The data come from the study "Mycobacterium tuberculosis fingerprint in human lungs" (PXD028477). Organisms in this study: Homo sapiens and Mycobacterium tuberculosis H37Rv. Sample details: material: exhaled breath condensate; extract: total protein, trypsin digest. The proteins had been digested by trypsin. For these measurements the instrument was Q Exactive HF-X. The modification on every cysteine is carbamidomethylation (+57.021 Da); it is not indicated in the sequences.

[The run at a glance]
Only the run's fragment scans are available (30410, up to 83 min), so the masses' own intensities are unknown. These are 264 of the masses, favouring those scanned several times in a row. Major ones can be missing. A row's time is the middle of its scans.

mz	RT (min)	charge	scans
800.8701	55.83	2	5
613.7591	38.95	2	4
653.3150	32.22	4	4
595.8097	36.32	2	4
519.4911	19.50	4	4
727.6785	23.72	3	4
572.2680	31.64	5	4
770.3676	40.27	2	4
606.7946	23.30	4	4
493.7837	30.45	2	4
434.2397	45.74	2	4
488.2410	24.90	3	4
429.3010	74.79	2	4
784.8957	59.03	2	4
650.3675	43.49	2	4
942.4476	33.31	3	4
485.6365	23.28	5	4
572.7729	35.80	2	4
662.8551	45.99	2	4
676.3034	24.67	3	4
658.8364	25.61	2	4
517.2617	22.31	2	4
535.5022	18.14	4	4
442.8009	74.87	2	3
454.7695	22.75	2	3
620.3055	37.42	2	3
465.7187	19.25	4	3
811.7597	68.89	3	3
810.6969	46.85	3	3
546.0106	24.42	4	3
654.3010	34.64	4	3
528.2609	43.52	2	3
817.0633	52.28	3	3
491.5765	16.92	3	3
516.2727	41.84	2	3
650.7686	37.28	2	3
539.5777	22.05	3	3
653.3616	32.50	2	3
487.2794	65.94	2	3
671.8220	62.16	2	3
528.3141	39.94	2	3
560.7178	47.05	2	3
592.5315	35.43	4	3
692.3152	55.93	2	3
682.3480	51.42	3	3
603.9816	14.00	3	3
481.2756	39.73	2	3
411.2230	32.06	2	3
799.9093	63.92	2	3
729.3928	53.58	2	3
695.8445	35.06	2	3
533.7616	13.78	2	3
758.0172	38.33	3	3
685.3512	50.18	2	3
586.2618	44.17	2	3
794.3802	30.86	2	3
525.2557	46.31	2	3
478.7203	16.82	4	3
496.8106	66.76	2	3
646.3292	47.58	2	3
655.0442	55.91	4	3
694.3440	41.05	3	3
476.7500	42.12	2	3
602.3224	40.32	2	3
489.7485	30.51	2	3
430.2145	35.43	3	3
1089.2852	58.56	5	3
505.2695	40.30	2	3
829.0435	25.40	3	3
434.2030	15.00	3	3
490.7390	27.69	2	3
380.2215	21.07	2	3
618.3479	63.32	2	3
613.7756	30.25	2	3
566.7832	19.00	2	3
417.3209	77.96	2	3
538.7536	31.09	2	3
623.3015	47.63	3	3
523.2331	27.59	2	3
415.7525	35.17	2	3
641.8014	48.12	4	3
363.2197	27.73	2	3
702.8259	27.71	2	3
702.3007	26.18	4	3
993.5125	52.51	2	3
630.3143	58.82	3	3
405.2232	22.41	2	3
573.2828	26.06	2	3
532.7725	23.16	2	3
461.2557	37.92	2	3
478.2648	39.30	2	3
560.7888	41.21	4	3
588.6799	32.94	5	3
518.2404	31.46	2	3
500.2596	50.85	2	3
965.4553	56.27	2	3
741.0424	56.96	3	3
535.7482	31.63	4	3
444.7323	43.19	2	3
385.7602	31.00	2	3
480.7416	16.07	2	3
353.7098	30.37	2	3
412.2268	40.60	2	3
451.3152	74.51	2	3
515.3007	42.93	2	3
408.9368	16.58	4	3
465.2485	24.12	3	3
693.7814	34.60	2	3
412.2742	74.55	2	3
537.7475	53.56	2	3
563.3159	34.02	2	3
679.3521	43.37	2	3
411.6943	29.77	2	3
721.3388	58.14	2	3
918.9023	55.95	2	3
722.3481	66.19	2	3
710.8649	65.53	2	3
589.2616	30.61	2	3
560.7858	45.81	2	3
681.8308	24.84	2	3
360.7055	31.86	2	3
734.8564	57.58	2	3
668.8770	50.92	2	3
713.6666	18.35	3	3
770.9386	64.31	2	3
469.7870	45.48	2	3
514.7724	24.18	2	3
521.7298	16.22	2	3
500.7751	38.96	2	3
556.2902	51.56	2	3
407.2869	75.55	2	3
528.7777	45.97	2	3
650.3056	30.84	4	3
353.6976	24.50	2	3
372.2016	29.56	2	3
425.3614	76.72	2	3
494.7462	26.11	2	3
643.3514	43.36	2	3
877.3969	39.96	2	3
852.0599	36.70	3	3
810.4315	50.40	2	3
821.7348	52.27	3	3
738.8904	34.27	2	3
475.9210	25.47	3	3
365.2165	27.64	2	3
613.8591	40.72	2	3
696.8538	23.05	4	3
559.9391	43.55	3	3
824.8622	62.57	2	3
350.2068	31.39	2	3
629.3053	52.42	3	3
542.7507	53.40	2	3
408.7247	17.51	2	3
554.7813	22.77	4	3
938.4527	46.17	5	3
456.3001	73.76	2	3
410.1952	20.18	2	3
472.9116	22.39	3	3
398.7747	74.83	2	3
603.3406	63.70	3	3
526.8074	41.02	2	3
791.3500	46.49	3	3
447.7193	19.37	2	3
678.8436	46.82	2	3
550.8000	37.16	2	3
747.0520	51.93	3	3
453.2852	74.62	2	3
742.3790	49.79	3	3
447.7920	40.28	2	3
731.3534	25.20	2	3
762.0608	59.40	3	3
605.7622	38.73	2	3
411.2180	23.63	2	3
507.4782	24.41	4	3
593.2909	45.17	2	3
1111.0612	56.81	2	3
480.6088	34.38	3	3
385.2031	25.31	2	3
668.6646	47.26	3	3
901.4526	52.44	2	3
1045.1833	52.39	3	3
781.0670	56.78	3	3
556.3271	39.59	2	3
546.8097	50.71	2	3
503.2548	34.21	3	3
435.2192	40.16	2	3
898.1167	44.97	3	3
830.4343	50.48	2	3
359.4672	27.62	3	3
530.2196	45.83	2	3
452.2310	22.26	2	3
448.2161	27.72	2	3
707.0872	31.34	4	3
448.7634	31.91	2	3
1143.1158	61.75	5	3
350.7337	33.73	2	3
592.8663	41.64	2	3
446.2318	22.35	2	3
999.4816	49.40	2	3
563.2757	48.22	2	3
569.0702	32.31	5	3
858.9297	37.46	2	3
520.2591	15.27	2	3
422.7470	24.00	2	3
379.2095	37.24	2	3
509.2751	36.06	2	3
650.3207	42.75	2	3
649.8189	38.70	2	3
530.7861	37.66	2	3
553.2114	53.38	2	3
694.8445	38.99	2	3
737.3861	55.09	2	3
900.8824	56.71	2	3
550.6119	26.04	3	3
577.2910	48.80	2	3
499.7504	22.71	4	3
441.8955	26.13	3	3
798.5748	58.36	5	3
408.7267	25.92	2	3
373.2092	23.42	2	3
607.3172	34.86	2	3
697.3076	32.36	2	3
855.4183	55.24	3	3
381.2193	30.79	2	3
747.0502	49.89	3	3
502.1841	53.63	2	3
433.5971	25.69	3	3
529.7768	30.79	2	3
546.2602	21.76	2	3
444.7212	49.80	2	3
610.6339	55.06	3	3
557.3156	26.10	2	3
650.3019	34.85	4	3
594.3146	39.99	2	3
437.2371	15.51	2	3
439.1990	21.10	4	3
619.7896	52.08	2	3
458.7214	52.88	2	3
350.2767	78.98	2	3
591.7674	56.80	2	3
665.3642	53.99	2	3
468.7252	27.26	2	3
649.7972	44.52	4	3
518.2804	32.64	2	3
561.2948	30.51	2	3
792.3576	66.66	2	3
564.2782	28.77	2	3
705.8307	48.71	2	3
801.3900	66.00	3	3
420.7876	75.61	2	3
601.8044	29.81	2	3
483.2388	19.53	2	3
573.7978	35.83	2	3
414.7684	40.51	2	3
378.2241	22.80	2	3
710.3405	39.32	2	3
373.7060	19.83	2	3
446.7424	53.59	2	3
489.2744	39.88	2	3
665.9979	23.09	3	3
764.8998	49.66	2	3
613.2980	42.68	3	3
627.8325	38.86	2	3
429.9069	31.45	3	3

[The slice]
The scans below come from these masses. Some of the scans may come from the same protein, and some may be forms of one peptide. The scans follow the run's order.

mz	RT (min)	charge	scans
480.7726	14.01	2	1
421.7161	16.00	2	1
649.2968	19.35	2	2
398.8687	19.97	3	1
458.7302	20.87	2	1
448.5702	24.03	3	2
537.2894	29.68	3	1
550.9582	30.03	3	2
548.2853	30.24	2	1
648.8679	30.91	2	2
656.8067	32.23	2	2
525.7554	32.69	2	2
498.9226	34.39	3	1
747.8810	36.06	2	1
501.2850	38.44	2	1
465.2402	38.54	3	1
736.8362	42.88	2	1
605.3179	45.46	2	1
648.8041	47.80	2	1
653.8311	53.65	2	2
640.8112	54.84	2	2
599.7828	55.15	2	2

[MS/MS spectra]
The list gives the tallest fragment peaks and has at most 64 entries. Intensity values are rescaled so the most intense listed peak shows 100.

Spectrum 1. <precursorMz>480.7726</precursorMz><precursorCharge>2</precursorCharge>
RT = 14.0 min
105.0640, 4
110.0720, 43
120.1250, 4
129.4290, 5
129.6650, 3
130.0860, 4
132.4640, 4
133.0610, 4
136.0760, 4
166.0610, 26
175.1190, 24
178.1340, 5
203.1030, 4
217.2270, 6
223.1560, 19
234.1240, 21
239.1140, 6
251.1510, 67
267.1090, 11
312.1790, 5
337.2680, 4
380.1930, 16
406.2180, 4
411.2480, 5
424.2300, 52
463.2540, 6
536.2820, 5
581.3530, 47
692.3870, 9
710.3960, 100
Sequence: LHEVAVHR - firm, 99%
Interpreted peaks: 175.1190 (y1), 312.1790 (y2), 411.2480 (y3), 581.3530 (y5), 710.3960 (y6), 424.2300 (y7²⁺), 251.1510 (b2), 380.1930 (b3), 692.3870 (y6-H2O), 223.1560 (a2), 239.1140 (internal-HE-CO), 267.1090 (internal-HE), 110.0720 (H immonium)

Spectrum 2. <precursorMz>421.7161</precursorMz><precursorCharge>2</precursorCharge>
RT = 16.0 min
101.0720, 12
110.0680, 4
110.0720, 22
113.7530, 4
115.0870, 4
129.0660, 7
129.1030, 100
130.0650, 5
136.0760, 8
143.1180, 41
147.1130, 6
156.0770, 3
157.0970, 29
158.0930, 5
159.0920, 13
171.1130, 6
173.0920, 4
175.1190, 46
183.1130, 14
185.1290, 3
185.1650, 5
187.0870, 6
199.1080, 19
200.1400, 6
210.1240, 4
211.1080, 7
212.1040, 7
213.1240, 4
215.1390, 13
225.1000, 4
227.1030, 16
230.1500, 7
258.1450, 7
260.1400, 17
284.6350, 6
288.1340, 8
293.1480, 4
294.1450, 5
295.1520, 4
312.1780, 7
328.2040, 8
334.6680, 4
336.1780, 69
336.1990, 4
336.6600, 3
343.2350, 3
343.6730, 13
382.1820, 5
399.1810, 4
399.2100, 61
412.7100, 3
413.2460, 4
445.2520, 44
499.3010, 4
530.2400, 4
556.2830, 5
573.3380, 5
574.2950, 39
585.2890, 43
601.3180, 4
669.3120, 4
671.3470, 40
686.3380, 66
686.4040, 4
Sequence: GVTWSHR - firm, 99%
Interpreted peaks: 175.1190 (y1), 312.1780 (y2), 399.2100 (y3), 585.2890 (y4), 293.1480 (y4²⁺), 686.3380 (y5), 343.6730 (y5²⁺), 157.0970 (b2), 258.1450 (b3), 158.0930 (y1-NH3), 295.1520 (y2-NH3), 382.1820 (y3-NH3), 284.6350 (y4-NH3²⁺), 669.3120 (y5-NH3), 334.6680 (y5-H2O²⁺), 129.1030 (a2), 230.1500 (a3), 412.7100 (prec-H2O²⁺), 225.1000 (internal-SH), 260.1400 (internal-TW-CO), 288.1340 (internal-TW), 110.0720 (H immonium), 159.0920 (W immonium)

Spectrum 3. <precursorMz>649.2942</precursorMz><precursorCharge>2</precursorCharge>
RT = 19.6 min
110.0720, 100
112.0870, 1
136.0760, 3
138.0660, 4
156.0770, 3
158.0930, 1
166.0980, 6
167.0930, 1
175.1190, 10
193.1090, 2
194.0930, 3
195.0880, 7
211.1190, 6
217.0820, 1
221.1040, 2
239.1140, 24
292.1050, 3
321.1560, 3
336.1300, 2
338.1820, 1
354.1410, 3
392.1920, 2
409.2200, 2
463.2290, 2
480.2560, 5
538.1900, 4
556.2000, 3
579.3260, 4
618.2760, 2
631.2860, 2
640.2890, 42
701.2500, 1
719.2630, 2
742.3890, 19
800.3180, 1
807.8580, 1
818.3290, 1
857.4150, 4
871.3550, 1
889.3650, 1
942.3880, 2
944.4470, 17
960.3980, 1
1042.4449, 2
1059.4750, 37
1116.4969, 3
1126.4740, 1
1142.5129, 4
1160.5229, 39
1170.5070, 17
Sequence: HTDSDYVAAYR - firm, 99%
Interpreted peaks: 175.1190 (y1), 338.1820 (y2), 409.2200 (y3), 480.2560 (y4), 579.3260 (y5), 742.3890 (y6), 857.4150 (y7), 944.4470 (y8), 1059.4750 (y9), 1160.5229 (y10), 239.1140 (b2), 354.1410 (b3), 556.2000 (b5), 719.2630 (b6), 818.3290 (b7), 889.3650 (b8), 960.3980 (b9), 158.0930 (y1-NH3), 321.1560 (y2-NH3), 392.1920 (y3-NH3), 463.2290 (y4-NH3), 1042.4449 (y9-NH3), 1142.5129 (y10-H2O), 221.1040 (b2-H2O), 336.1300 (b3-H2O), 538.1900 (b5-H2O), 701.2500 (b6-H2O), 800.3180 (b7-H2O), 871.3550 (b8-H2O), 942.3880 (b9-H2O), 211.1190 (a2), 640.2890 (prec-H2O²⁺), 217.0820 (internal-TD), 110.0720 (H immonium), 112.0870 (R-NH3 immonium), 136.0760 (Y immonium)

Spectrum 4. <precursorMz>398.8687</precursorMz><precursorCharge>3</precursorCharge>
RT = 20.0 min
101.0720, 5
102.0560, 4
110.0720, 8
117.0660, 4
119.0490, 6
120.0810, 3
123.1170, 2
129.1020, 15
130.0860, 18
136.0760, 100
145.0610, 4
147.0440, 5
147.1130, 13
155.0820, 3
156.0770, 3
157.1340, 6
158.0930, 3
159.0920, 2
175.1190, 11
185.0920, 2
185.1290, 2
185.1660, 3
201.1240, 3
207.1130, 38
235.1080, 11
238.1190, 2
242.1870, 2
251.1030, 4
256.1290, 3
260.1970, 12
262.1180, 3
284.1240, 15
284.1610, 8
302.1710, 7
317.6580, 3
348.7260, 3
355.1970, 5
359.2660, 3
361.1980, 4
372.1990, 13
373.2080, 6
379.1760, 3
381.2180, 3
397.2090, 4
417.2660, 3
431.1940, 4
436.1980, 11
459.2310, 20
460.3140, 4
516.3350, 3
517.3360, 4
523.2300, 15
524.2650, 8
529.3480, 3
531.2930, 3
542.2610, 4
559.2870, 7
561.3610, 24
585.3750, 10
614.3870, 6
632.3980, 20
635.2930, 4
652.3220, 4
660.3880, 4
Sequence: KFPGEISGGM[Oxidation]R - firm, 99%
Interpreted peaks: 175.1190 (y1), 379.1760 (y3), 436.1980 (y4), 523.2300 (y5), 262.1180 (y5²⁺), 559.2870 (b5), 158.0930 (y1-NH3), 372.1990 (y4-CH4SO), 459.2310 (y5-CH4SO), 207.1130 (b4-NH3²⁺), 542.2610 (b5-NH3), 531.2930 (a5), 102.0560 (E immonium), 120.0810 (F immonium)
Looks chimeric with: YATTVIK (2+), giving 147.1130 (y1), 235.1080 (b2), 260.1970 (y2), 359.2660 (y3), 460.3140 (y4), 561.3610 (y5), 632.3980 (y6)

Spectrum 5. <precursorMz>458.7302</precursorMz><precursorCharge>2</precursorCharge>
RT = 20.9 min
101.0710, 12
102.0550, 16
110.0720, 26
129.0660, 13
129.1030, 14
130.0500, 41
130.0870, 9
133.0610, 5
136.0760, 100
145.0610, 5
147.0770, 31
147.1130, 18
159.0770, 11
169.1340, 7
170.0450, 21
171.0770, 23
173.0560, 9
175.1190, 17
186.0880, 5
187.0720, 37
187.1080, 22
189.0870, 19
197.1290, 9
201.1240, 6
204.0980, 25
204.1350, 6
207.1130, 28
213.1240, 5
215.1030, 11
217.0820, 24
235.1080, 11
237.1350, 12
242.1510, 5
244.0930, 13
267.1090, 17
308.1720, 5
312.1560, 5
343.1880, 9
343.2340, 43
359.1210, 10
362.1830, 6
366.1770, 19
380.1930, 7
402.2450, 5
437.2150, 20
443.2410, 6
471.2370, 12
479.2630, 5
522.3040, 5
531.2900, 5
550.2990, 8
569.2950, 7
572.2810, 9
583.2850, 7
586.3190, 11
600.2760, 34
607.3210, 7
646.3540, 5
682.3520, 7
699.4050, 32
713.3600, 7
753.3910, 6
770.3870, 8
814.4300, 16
Sequence: YAVHEIGQ - firm, 99%
Interpreted peaks: 147.0770 (y1), 204.0980 (y2), 583.2850 (y5), 682.3520 (y6), 753.3910 (y7), 235.1080 (b2), 471.2370 (b4), 600.2760 (b5), 713.3600 (b6), 770.3870 (b7), 129.0660 (y1-H2O), 130.0500 (y1-NH3), 186.0880 (y2-H2O), 187.0720 (y2-NH3), 207.1130 (a2), 443.2410 (a4), 572.2810 (a5), 308.1720 (internal-AVH), 362.1830 (internal-HEI-H2O), 366.1770 (internal-VHE), 380.1930 (internal-HEI), 437.2150 (internal-AVHE), 479.2630 (internal-VHEI), 101.0710 (Q immonium), 102.0550 (E immonium), 110.0720 (H immonium), 136.0760 (Y immonium)
Looks chimeric with: TDLQDPVK (2+), giving 147.1130 (y1), 217.0820 (b2), 343.2340 (y3), 586.3190 (y5), 699.4050 (y6), 814.4300 (y7)

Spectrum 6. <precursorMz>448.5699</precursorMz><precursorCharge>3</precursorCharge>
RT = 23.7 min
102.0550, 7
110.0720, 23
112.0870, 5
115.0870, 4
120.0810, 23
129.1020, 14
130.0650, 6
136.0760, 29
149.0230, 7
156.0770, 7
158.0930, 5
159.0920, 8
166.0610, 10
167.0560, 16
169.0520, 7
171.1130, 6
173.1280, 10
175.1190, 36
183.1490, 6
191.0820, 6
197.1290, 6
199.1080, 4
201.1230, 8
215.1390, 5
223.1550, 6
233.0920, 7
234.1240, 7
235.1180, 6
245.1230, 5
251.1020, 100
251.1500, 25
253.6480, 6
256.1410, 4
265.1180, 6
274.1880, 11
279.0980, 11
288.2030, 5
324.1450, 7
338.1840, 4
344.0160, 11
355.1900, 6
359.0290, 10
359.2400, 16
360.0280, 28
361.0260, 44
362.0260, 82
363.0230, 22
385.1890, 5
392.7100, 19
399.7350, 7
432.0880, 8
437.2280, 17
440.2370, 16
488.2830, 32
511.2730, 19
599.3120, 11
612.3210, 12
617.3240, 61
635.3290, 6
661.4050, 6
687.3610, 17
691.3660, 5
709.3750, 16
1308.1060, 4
Sequence: LHWPTPTAGAHR - firm, 99%
Interpreted peaks: 175.1190 (y1), 440.2370 (y4), 511.2730 (y5), 256.1410 (y5²⁺), 612.3210 (y6), 709.3750 (y7), 355.1900 (y7²⁺), 251.1500 (b2), 437.2280 (b3), 635.3290 (b5), 158.0930 (y1-NH3), 691.3660 (y7-H2O), 617.3240 (b5-H2O), 223.1550 (a2), 385.1890 (internal-WPT), 110.0720 (H immonium), 112.0870 (R-NH3 immonium), 159.0920 (W immonium)

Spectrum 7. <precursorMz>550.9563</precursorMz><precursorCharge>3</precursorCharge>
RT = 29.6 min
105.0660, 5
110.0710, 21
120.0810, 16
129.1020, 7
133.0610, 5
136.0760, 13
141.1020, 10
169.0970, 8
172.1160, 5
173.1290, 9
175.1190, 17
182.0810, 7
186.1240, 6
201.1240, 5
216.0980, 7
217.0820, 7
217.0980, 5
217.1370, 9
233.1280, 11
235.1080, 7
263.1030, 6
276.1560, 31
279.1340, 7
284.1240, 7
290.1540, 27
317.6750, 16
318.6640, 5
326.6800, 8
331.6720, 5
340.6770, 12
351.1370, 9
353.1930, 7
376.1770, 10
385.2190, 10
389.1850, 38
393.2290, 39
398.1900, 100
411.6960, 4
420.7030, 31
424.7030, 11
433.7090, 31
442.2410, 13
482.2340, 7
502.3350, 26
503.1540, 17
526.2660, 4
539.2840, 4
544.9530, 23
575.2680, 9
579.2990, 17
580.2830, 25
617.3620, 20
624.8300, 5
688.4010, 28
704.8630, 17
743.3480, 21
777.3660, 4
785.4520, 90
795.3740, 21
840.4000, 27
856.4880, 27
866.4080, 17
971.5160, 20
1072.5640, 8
Sequence: RLDGHTDAPADLLTR - firm, 99%
Interpreted peaks: 175.1190 (y1), 502.3350 (y4), 617.3620 (y5), 688.4010 (y6), 785.4520 (y7), 393.2290 (y7²⁺), 856.4880 (y8), 971.5160 (y9), 1072.5640 (y10), 385.2190 (b3), 442.2410 (b4), 579.2990 (b5), 290.1540 (b5²⁺), 340.6770 (b6²⁺), 795.3740 (b7), 398.1900 (b7²⁺), 866.4080 (b8), 433.7090 (b8²⁺), 482.2340 (b9²⁺), 575.2680 (b11²⁺), 186.1240 (y3-H2O²⁺), 331.6720 (b6-H2O²⁺), 777.3660 (b7-H2O), 389.1850 (b7-H2O²⁺), 424.7030 (b8-H2O²⁺), 544.9530 (prec-H2O³⁺), 141.1020 (internal-AP-CO), 169.0970 (internal-AP), 217.0820 (internal-TD), 284.1240 (internal-DAP), 110.0710 (H immonium)

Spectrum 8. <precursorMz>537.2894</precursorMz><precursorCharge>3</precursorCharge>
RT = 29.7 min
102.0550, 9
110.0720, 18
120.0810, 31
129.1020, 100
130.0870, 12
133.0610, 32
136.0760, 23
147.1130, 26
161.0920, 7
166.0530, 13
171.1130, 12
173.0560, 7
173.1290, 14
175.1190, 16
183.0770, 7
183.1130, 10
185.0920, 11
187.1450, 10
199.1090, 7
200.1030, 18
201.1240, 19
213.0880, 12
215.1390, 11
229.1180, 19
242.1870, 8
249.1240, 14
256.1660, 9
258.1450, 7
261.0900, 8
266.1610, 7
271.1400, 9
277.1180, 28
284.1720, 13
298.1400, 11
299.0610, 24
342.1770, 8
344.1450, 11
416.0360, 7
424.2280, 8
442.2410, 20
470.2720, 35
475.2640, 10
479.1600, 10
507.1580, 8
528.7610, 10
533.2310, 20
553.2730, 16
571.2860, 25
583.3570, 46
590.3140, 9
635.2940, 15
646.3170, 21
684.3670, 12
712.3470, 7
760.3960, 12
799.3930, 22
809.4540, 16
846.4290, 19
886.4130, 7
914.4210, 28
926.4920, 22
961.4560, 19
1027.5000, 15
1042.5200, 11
Sequence: KAQAAILDDLEGTHK - firm, 99%
Interpreted peaks: 147.1130 (y1), 284.1720 (y2), 442.2410 (y4), 571.2860 (y5), 684.3670 (y6), 799.3930 (y7), 914.4210 (y8), 1027.5000 (y9), 470.2720 (b5), 583.3570 (b6), 926.4920 (b9), 129.1020 (y1-H2O), 130.0870 (y1-NH3), 266.1610 (y2-H2O), 424.2280 (y4-H2O), 553.2730 (y5-H2O), 183.1130 (b2-NH3), 256.1660 (internal-AAI), 271.1400 (internal-AQA), 342.1770 (internal-AQAA), 344.1450 (internal-LDD), 102.0550 (E immonium), 110.0720 (H immonium)

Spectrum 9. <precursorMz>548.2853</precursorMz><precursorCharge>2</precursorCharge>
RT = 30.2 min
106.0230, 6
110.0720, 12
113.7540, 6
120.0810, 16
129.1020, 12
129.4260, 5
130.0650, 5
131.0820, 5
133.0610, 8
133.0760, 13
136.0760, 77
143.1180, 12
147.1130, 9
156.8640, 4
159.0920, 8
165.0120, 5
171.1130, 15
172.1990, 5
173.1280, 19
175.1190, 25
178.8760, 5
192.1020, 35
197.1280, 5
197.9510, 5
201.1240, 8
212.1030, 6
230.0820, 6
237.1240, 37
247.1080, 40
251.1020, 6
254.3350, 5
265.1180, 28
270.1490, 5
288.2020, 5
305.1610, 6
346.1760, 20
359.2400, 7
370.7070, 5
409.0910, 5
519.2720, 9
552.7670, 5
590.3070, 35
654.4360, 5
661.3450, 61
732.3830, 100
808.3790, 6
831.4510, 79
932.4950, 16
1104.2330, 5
Sequence: YTVAAACALR - firm, 99%
Interpreted peaks: 175.1190 (y1), 288.2020 (y2), 359.2400 (y3), 519.2720 (y4), 590.3070 (y5), 661.3450 (y6), 732.3830 (y7), 831.4510 (y8), 932.4950 (y9), 265.1180 (b2), 247.1080 (b2-H2O), 346.1760 (b3-H2O), 237.1240 (a2), 143.1180 (internal-VA-CO), 171.1130 (internal-VA), 173.1280 (internal-TV-CO), 201.1240 (internal-TV), 136.0760 (Y immonium)

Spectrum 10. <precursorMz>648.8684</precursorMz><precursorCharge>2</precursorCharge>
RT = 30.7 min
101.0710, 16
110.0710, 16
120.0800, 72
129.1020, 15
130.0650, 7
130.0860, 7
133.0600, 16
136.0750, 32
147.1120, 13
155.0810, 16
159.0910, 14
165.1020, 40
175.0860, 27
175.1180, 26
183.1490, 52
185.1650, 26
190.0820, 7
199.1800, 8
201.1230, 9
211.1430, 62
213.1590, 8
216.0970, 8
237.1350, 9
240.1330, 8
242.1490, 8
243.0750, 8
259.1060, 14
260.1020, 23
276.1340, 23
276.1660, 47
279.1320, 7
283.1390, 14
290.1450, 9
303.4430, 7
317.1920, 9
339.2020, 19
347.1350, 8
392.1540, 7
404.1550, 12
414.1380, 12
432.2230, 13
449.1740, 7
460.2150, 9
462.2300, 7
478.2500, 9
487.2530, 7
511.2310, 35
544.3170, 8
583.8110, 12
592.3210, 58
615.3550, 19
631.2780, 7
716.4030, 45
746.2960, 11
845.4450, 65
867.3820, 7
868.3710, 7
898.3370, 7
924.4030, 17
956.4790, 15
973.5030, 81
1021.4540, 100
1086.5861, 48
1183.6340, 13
Sequence: IPLQETAQVAAR - firm, 99%
Interpreted peaks: 175.1180 (y1), 317.1920 (y3), 544.3170 (y5), 615.3550 (y6), 716.4030 (y7), 845.4450 (y8), 973.5030 (y9), 487.2530 (y9²⁺), 1086.5861 (y10), 1183.6340 (y11), 592.3210 (y11²⁺), 211.1430 (b2), 956.4790 (y9-NH3), 478.2500 (y9-H2O²⁺), 583.8110 (y11-NH3²⁺), 183.1490 (a2), 242.1490 (internal-VAA), 339.2020 (internal-PLQ), 101.0710 (Q immonium)

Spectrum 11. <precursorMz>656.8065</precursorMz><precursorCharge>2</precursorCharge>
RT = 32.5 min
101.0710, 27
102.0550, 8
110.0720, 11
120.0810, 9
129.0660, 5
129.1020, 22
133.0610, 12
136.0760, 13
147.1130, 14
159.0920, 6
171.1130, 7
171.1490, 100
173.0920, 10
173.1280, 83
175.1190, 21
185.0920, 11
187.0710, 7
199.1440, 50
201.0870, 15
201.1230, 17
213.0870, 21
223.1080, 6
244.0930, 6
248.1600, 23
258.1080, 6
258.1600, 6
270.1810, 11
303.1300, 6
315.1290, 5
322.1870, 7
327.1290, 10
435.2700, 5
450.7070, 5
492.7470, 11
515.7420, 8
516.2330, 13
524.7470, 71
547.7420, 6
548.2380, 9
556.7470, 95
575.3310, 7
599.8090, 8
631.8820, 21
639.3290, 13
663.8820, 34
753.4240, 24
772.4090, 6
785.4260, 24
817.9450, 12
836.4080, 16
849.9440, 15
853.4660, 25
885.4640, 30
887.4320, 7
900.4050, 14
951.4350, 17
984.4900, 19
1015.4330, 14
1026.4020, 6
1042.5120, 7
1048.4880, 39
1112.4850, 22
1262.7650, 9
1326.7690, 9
Sequence: TVPDNM[Oxidation]GM[Oxidation]LFR - firm, 99%
Interpreted peaks: 175.1190 (y1), 322.1870 (y2), 435.2700 (y3), 639.3290 (y5), 900.4050 (y7), 450.7070 (y7²⁺), 1015.4330 (y8), 1112.4850 (y9), 556.7470 (y9²⁺), 201.1230 (b2), 575.3310 (y5-CH4SO), 836.4080 (y7-CH4SO), 951.4350 (y8-CH4SO), 1048.4880 (y9-CH4SO), 524.7470 (y9-CH4SO²⁺), 547.7420 (y9-H2O²⁺), 548.2380 (y9-NH3²⁺), 173.1280 (a2), 270.1810 (a3), 327.1290 (internal-PDN), 120.0810 (F immonium)

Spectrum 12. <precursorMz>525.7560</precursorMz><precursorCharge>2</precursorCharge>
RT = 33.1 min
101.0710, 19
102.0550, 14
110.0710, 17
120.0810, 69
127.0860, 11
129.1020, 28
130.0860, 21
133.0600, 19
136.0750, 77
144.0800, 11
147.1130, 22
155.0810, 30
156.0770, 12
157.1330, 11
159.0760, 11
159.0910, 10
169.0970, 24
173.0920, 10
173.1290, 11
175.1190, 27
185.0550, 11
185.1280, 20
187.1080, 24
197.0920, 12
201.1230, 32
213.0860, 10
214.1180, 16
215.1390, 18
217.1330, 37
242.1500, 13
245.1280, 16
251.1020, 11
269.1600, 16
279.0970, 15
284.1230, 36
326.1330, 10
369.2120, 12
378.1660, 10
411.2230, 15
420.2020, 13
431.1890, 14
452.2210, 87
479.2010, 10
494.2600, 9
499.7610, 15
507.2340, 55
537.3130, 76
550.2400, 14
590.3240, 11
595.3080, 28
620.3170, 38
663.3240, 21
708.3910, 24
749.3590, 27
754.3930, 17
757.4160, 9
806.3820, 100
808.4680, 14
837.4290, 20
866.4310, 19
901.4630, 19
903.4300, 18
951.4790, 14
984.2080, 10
Sequence: FPGEISGGMR - firm, 99%
Interpreted peaks: 175.1190 (y1), 420.2020 (y4), 507.2340 (y5), 620.3170 (y6), 749.3590 (y7), 806.3820 (y8), 903.4300 (y9), 452.2210 (y9²⁺), 245.1280 (b2), 431.1890 (b4), 217.1330 (a2), 284.1230 (internal-PGE), 102.0550 (E immonium), 120.0810 (F immonium)

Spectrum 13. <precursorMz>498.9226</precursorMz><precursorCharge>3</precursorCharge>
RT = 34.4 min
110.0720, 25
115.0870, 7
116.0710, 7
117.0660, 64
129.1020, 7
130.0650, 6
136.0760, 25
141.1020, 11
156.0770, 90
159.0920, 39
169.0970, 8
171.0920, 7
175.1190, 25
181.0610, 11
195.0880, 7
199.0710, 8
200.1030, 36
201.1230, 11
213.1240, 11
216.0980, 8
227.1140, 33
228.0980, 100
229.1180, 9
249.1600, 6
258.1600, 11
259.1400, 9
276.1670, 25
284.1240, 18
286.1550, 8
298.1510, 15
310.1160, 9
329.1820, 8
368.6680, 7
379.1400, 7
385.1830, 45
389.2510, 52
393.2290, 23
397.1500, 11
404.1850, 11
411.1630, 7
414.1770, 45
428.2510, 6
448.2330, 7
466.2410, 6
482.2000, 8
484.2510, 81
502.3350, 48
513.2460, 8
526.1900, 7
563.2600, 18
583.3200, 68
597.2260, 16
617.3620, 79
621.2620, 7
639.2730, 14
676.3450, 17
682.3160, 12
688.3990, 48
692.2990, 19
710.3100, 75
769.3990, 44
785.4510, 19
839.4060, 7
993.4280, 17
Relative to scan 7, this peptide measures about 156.10 Da lighter. Recurring here: scan 7's y1, y4, y5, y6, y7 and y7²⁺. Moved by the same mass, divided by the ion's charge: scan 7's b3 to 229.1180 (b2 here), b7 to 639.2730 (b6 here), b8 to 710.3100 (b7 here), b9²⁺ to 404.1850 (b8²⁺ here).
Sequence: LDGHTDAPADLLTR - firm, 99%
Interpreted peaks: 175.1190 (y1), 276.1670 (y2), 389.2510 (y3), 502.3350 (y4), 617.3620 (y5), 688.3990 (y6), 785.4510 (y7), 393.2290 (y7²⁺), 229.1180 (b2), 639.2730 (b6), 710.3100 (b7), 404.1850 (b8²⁺), 993.4280 (b10), 259.1400 (y2-NH3), 621.2620 (b6-H2O), 692.2990 (b7-H2O), 201.1230 (a2), 682.3160 (a7), 284.1240 (internal-DAP), 310.1160 (internal-DGH), 411.1630 (internal-DGHT), 110.0720 (H immonium)

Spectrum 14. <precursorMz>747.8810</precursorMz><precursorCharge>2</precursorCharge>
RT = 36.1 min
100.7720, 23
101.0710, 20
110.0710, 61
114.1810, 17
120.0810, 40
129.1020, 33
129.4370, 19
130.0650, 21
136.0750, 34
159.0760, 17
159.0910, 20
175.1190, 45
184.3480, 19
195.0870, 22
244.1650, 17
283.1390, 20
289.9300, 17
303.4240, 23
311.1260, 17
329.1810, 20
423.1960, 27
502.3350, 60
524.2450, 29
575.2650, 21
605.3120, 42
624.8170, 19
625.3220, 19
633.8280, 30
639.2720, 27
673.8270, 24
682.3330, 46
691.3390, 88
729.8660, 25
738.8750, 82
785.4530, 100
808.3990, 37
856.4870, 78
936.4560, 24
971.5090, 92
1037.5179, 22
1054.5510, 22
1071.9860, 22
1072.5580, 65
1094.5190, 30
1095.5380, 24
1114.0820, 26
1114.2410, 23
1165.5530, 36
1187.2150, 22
Same neutral mass as scan 13, in a different charge state, but 2 min later. Recurring here: scan 13's b6, y1, y4 and y7.
Sequence: LDGHTDAPADLLTR - firm, 99%
Interpreted peaks: 175.1190 (y1), 502.3350 (y4), 785.4530 (y7), 856.4870 (y8), 971.5090 (y9), 1072.5580 (y10), 605.3120 (y11²⁺), 633.8280 (y12²⁺), 691.3390 (y13²⁺), 423.1960 (b4), 524.2450 (b5), 639.2720 (b6), 1054.5510 (y10-H2O), 624.8170 (y12-H2O²⁺), 682.3330 (y13-H2O²⁺), 738.8750 (prec-H2O²⁺), 195.0870 (internal-GH), 110.0710 (H immonium), 625.3220 (y12-H2O²⁺ M+1)

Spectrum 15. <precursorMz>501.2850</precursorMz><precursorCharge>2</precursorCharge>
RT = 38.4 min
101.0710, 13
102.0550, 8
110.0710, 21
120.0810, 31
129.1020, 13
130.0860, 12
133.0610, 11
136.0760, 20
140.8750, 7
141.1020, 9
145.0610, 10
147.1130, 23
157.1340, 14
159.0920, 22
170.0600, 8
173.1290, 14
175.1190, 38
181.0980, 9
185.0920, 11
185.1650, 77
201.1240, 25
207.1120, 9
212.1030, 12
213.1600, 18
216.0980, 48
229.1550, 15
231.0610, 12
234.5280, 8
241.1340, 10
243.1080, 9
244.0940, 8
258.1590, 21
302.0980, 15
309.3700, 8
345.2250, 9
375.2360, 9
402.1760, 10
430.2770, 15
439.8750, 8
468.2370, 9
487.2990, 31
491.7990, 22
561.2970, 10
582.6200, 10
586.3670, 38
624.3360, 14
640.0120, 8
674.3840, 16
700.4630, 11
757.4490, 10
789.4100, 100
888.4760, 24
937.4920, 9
Sequence: IVDLTDAVR - good, 95%
Interpreted peaks: 175.1190 (y1), 345.2250 (y3), 561.2970 (y5), 674.3840 (y6), 789.4100 (y7), 888.4760 (y8), 213.1600 (b2), 185.1650 (a2)

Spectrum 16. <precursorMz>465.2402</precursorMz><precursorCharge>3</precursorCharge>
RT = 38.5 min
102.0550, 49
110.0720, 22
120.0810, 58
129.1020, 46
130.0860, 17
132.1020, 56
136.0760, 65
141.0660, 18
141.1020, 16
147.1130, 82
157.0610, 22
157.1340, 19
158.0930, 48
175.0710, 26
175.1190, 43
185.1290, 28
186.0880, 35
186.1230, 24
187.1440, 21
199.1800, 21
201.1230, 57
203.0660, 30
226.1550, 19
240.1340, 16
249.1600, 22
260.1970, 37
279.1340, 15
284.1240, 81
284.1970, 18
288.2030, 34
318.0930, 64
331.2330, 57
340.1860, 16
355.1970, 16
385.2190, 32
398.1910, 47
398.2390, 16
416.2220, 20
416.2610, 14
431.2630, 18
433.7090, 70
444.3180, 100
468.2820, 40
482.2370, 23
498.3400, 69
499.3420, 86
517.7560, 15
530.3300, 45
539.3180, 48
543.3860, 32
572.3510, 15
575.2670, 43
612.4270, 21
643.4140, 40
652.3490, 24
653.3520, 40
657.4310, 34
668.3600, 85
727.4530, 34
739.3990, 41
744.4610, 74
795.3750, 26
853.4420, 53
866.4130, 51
Against scan 7, the neutral mass is about 257.15 Da lighter. The peaks in common include scan 7's b3, b7, b7²⁺, b8, b8²⁺, b9²⁺ and b11²⁺.
Sequence: RLDGHTDAPADLL - firm, 99%
Interpreted peaks: 132.1020 (y1), 385.2190 (b3), 795.3750 (b7), 398.1910 (b7²⁺), 866.4130 (b8), 433.7090 (b8²⁺), 482.2370 (b9²⁺), 517.7560 (b10²⁺), 575.2670 (b11²⁺), 110.0720 (H immonium)

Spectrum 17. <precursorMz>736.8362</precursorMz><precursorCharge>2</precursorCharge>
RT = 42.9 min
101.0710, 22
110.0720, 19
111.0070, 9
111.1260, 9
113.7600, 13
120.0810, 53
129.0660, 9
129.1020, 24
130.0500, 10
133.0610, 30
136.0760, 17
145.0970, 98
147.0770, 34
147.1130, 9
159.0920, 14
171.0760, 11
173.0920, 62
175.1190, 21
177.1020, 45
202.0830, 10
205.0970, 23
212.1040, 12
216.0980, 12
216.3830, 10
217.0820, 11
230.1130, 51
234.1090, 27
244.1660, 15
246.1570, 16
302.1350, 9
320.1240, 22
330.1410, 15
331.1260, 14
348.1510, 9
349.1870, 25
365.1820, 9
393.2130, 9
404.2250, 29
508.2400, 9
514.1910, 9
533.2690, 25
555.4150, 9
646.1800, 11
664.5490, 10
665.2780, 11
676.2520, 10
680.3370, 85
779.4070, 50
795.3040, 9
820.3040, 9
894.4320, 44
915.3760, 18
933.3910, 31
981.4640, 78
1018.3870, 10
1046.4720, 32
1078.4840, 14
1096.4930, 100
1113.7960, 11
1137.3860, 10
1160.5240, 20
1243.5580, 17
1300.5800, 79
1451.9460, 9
Sequence: TAGFDSDVFEGTAR - firm, 99%
Interpreted peaks: 175.1190 (y1), 246.1570 (y2), 404.2250 (y4), 533.2690 (y5), 680.3370 (y6), 779.4070 (y7), 894.4320 (y8), 981.4640 (y9), 1096.4930 (y10), 1243.5580 (y11), 1300.5800 (y12), 173.0920 (b2), 230.1130 (b3), 1078.4840 (y10-H2O), 212.1040 (b3-H2O), 676.2520 (b7-H2O), 145.0970 (a2), 101.0710 (internal-AG-CO), 129.0660 (internal-AG), 177.1020 (internal-GF-CO), 205.0970 (internal-GF), 302.1350 (internal-SDV), 320.1240 (internal-GFD), 120.0810 (F immonium)

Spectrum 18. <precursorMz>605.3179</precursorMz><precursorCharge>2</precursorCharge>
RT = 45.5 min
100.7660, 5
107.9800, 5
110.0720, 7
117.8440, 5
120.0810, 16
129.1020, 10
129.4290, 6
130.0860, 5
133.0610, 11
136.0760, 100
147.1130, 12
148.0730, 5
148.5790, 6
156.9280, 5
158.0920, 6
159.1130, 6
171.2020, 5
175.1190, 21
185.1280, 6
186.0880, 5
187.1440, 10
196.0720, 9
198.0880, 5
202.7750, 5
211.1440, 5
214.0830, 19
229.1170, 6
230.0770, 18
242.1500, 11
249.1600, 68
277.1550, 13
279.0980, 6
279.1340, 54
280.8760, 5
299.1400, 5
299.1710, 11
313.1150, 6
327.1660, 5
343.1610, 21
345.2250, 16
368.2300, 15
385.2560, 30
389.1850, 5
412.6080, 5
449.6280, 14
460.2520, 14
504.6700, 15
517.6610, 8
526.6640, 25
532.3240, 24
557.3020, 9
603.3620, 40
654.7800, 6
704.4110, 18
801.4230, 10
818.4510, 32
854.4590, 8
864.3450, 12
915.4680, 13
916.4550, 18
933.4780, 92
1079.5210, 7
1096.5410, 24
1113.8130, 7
Sequence: LYDNTAFPLR - firm, 99%
Interpreted peaks: 175.1190 (y1), 385.2560 (y3), 532.3240 (y4), 603.3620 (y5), 704.4110 (y6), 818.4510 (y7), 933.4780 (y8), 1096.5410 (y9), 277.1550 (b2), 158.0920 (y1-NH3), 368.2300 (y3-NH3), 801.4230 (y7-NH3), 915.4680 (y8-H2O), 916.4550 (y8-NH3), 1079.5210 (y9-NH3), 249.1600 (a2), 211.1440 (internal-PL), 230.0770 (internal-DN), 279.0980 (internal-YD), 120.0810 (F immonium), 136.0760 (Y immonium)

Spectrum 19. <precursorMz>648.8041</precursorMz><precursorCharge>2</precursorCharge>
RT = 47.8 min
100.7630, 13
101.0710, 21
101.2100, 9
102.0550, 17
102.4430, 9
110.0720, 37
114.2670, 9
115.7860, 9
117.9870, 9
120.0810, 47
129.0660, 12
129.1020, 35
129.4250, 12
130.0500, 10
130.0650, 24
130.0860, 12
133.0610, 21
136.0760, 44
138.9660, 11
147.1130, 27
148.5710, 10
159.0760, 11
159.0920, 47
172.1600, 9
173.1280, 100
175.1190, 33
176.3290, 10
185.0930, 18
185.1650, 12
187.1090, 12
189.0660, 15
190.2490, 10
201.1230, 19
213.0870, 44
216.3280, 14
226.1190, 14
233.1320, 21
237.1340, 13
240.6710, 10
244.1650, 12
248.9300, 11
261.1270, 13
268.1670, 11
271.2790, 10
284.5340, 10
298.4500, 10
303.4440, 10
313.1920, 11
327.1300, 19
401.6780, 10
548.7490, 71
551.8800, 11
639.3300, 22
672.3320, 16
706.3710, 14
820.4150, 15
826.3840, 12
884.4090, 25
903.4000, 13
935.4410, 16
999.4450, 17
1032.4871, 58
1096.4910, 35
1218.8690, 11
Against scan 11, this peptide measures about 16.00 Da lighter. Shared peaks include that scan's b2, y1 and y5. Moved by the same mass, divided by the ion's charge: that scan's y7 to 884.4090, y8 to 999.4450, y9 to 1096.4910, y9²⁺ to 548.7490.
Sequence: TVPDNMGM[Oxidation]LFR - good, 85%
Interpreted peaks: 175.1190 (y1), 639.3300 (y5), 884.4090 (y7), 999.4450 (y8), 1096.4910 (y9), 548.7490 (y9²⁺), 201.1230 (b2), 706.3710 (y6-CH4SO), 820.4150 (y7-CH4SO), 935.4410 (y8-CH4SO), 1032.4871 (y9-CH4SO), 173.1280 (a2), 327.1300 (internal-PDN), 120.0810 (F immonium)

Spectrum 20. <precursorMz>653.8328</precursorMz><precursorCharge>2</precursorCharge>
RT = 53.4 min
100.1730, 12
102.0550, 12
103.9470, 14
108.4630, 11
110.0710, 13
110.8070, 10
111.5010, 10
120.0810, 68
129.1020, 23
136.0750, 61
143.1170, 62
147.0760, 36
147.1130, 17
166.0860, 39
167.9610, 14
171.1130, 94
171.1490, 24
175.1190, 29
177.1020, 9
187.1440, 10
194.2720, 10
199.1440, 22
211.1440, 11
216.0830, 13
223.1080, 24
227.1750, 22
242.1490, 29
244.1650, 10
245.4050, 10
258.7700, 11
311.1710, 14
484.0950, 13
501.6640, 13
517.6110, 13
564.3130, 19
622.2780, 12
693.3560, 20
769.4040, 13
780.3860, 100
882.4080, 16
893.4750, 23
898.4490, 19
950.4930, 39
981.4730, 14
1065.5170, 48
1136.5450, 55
Sequence: VAADGISEFLER - firm, 99%
Interpreted peaks: 175.1190 (y1), 564.3130 (y4), 693.3560 (y5), 780.3860 (y6), 893.4750 (y7), 950.4930 (y8), 1065.5170 (y9), 1136.5450 (y10), 171.1130 (b2), 242.1490 (b3), 143.1170 (a2), 102.0550 (E immonium), 120.0810 (F immonium)

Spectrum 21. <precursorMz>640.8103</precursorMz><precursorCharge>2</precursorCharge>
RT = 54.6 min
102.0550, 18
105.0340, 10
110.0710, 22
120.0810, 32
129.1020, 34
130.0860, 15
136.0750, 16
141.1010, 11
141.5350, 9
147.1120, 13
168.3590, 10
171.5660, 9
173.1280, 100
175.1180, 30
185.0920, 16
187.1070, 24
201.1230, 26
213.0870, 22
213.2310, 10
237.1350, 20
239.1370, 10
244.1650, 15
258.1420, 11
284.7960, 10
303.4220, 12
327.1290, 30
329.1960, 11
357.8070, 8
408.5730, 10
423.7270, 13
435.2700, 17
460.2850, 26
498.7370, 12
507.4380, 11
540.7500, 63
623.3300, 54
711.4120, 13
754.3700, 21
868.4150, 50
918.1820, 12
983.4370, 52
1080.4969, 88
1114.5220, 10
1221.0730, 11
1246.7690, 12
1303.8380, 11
Against scan 19, the neutral mass is about 15.99 Da lighter. The peaks in common include that scan's b2 and y1. Moved by the same mass, divided by the ion's charge: that scan's y5 to 623.3300, y7 to 868.4150, y8 to 983.4370, y9 to 1080.4969, y9²⁺ to 540.7500.
Sequence: TVPDNMGMLFR - firm, 99%
Interpreted peaks: 175.1180 (y1), 435.2700 (y3), 623.3300 (y5), 754.3700 (y6), 868.4150 (y7), 983.4370 (y8), 1080.4969 (y9), 540.7500 (y9²⁺), 201.1230 (b2), 173.1280 (a2), 185.0920 (internal-PD-CO), 213.0870 (internal-PD), 327.1290 (internal-PDN), 120.0810 (F immonium)

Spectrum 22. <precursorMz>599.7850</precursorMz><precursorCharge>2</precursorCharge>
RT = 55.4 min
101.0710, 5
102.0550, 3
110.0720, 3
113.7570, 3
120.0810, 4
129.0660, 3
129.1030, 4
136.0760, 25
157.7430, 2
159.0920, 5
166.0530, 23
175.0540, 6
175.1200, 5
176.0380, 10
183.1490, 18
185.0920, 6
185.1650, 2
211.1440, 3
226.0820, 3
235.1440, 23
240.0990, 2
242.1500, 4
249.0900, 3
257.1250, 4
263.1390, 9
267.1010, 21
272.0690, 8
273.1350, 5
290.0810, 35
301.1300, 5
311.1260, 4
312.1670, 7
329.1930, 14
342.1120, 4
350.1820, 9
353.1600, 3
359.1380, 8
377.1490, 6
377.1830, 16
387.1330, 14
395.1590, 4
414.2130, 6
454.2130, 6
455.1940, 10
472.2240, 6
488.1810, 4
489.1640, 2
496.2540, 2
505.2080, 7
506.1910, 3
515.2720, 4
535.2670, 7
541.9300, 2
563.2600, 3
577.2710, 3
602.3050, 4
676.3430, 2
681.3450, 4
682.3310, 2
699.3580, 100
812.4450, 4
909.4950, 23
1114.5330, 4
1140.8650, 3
Sequence: [Formyl]-M[Oxidation]NPIPSWPGR - good, 90%
Interpreted peaks: 175.1200 (y1), 329.1930 (y3), 515.2720 (y4), 602.3050 (y5), 699.3580 (y6), 350.1820 (y6²⁺), 812.4450 (y7), 909.4950 (y8), 176.0380 (b1), 290.0810 (b2), 387.1330 (b3), 312.1670 (y3-NH3), 681.3450 (y6-H2O), 682.3310 (y6-NH3), 226.0820 (b2-CH4SO), 272.0690 (b2-H2O), 359.1380 (a3), 183.1490 (internal-PI-CO), 185.0920 (internal-PS), 211.1440 (internal-PI), 159.0920 (W immonium)

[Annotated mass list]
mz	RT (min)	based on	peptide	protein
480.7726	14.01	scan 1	LHEVAVHR	Conserved protein (O07256)
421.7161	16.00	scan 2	GVTWSHR	Conserved protein (O07256)
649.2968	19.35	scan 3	HTDSDYVAAYR	eccE3
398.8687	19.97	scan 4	KFPGEISGGM[Oxidation]R	mkl
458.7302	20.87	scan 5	YAVHEIGQ	mkl
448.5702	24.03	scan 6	LHWPTPTAGAHR	eccE3
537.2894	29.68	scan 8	KAQAAILDDLEGTHK	mkl
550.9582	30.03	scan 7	RLDGHTDAPADLLTR	eccE3
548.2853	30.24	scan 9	YTVAAACALR	eccE3
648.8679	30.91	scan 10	IPLQETAQVAAR	eccE3
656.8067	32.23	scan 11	TVPDNM[Oxidation]GM[Oxidation]LFR	mkl
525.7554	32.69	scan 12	FPGEISGGMR	mkl
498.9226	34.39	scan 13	LDGHTDAPADLLTR	eccE3
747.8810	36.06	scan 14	LDGHTDAPADLLTR	eccE3
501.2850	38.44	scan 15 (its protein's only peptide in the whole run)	IVDLTDAVR	Rv2556c (or a close relative) (rests on one peptide)
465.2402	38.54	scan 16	RLDGHTDAPADLL	eccE3
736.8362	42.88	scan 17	TAGFDSDVFEGTAR	ilvD
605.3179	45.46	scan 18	LYDNTAFPLR	mkl
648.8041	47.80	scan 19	TVPDNMGM[Oxidation]LFR	mkl
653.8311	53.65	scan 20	VAADGISEFLER	Conserved protein (O07256)
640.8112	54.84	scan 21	TVPDNMGMLFR	mkl
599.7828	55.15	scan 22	[Formyl]-M[Oxidation]NPIPSWPGR	eccE3

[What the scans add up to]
- Scans 1, 2 and 20: 3 peptides of Conserved protein (Rv0332, O07256). These scans cover residues 129-136, 153-164 and 207-213 of its 261 residues.
- Scans 3, 6, 7, 9, 10, 13, 14, 16 and 22: 8 peptides of ESX-3 secretion system protein EccE3 (eccE3, P9WJE4). These scans cover residues 1-10, 154-165, 203-213, 251-260 and 295-321 of its 331 residues.
- Scans 4, 5, 8, 11, 12, 18, 19 and 21: 6 peptides of Probable ribonucleotide transport ATP-binding protein mkl (mkl, P9WQL5). These scans cover residues 121-130, 159-169, 229-239 and 337-359 of its 359 residues.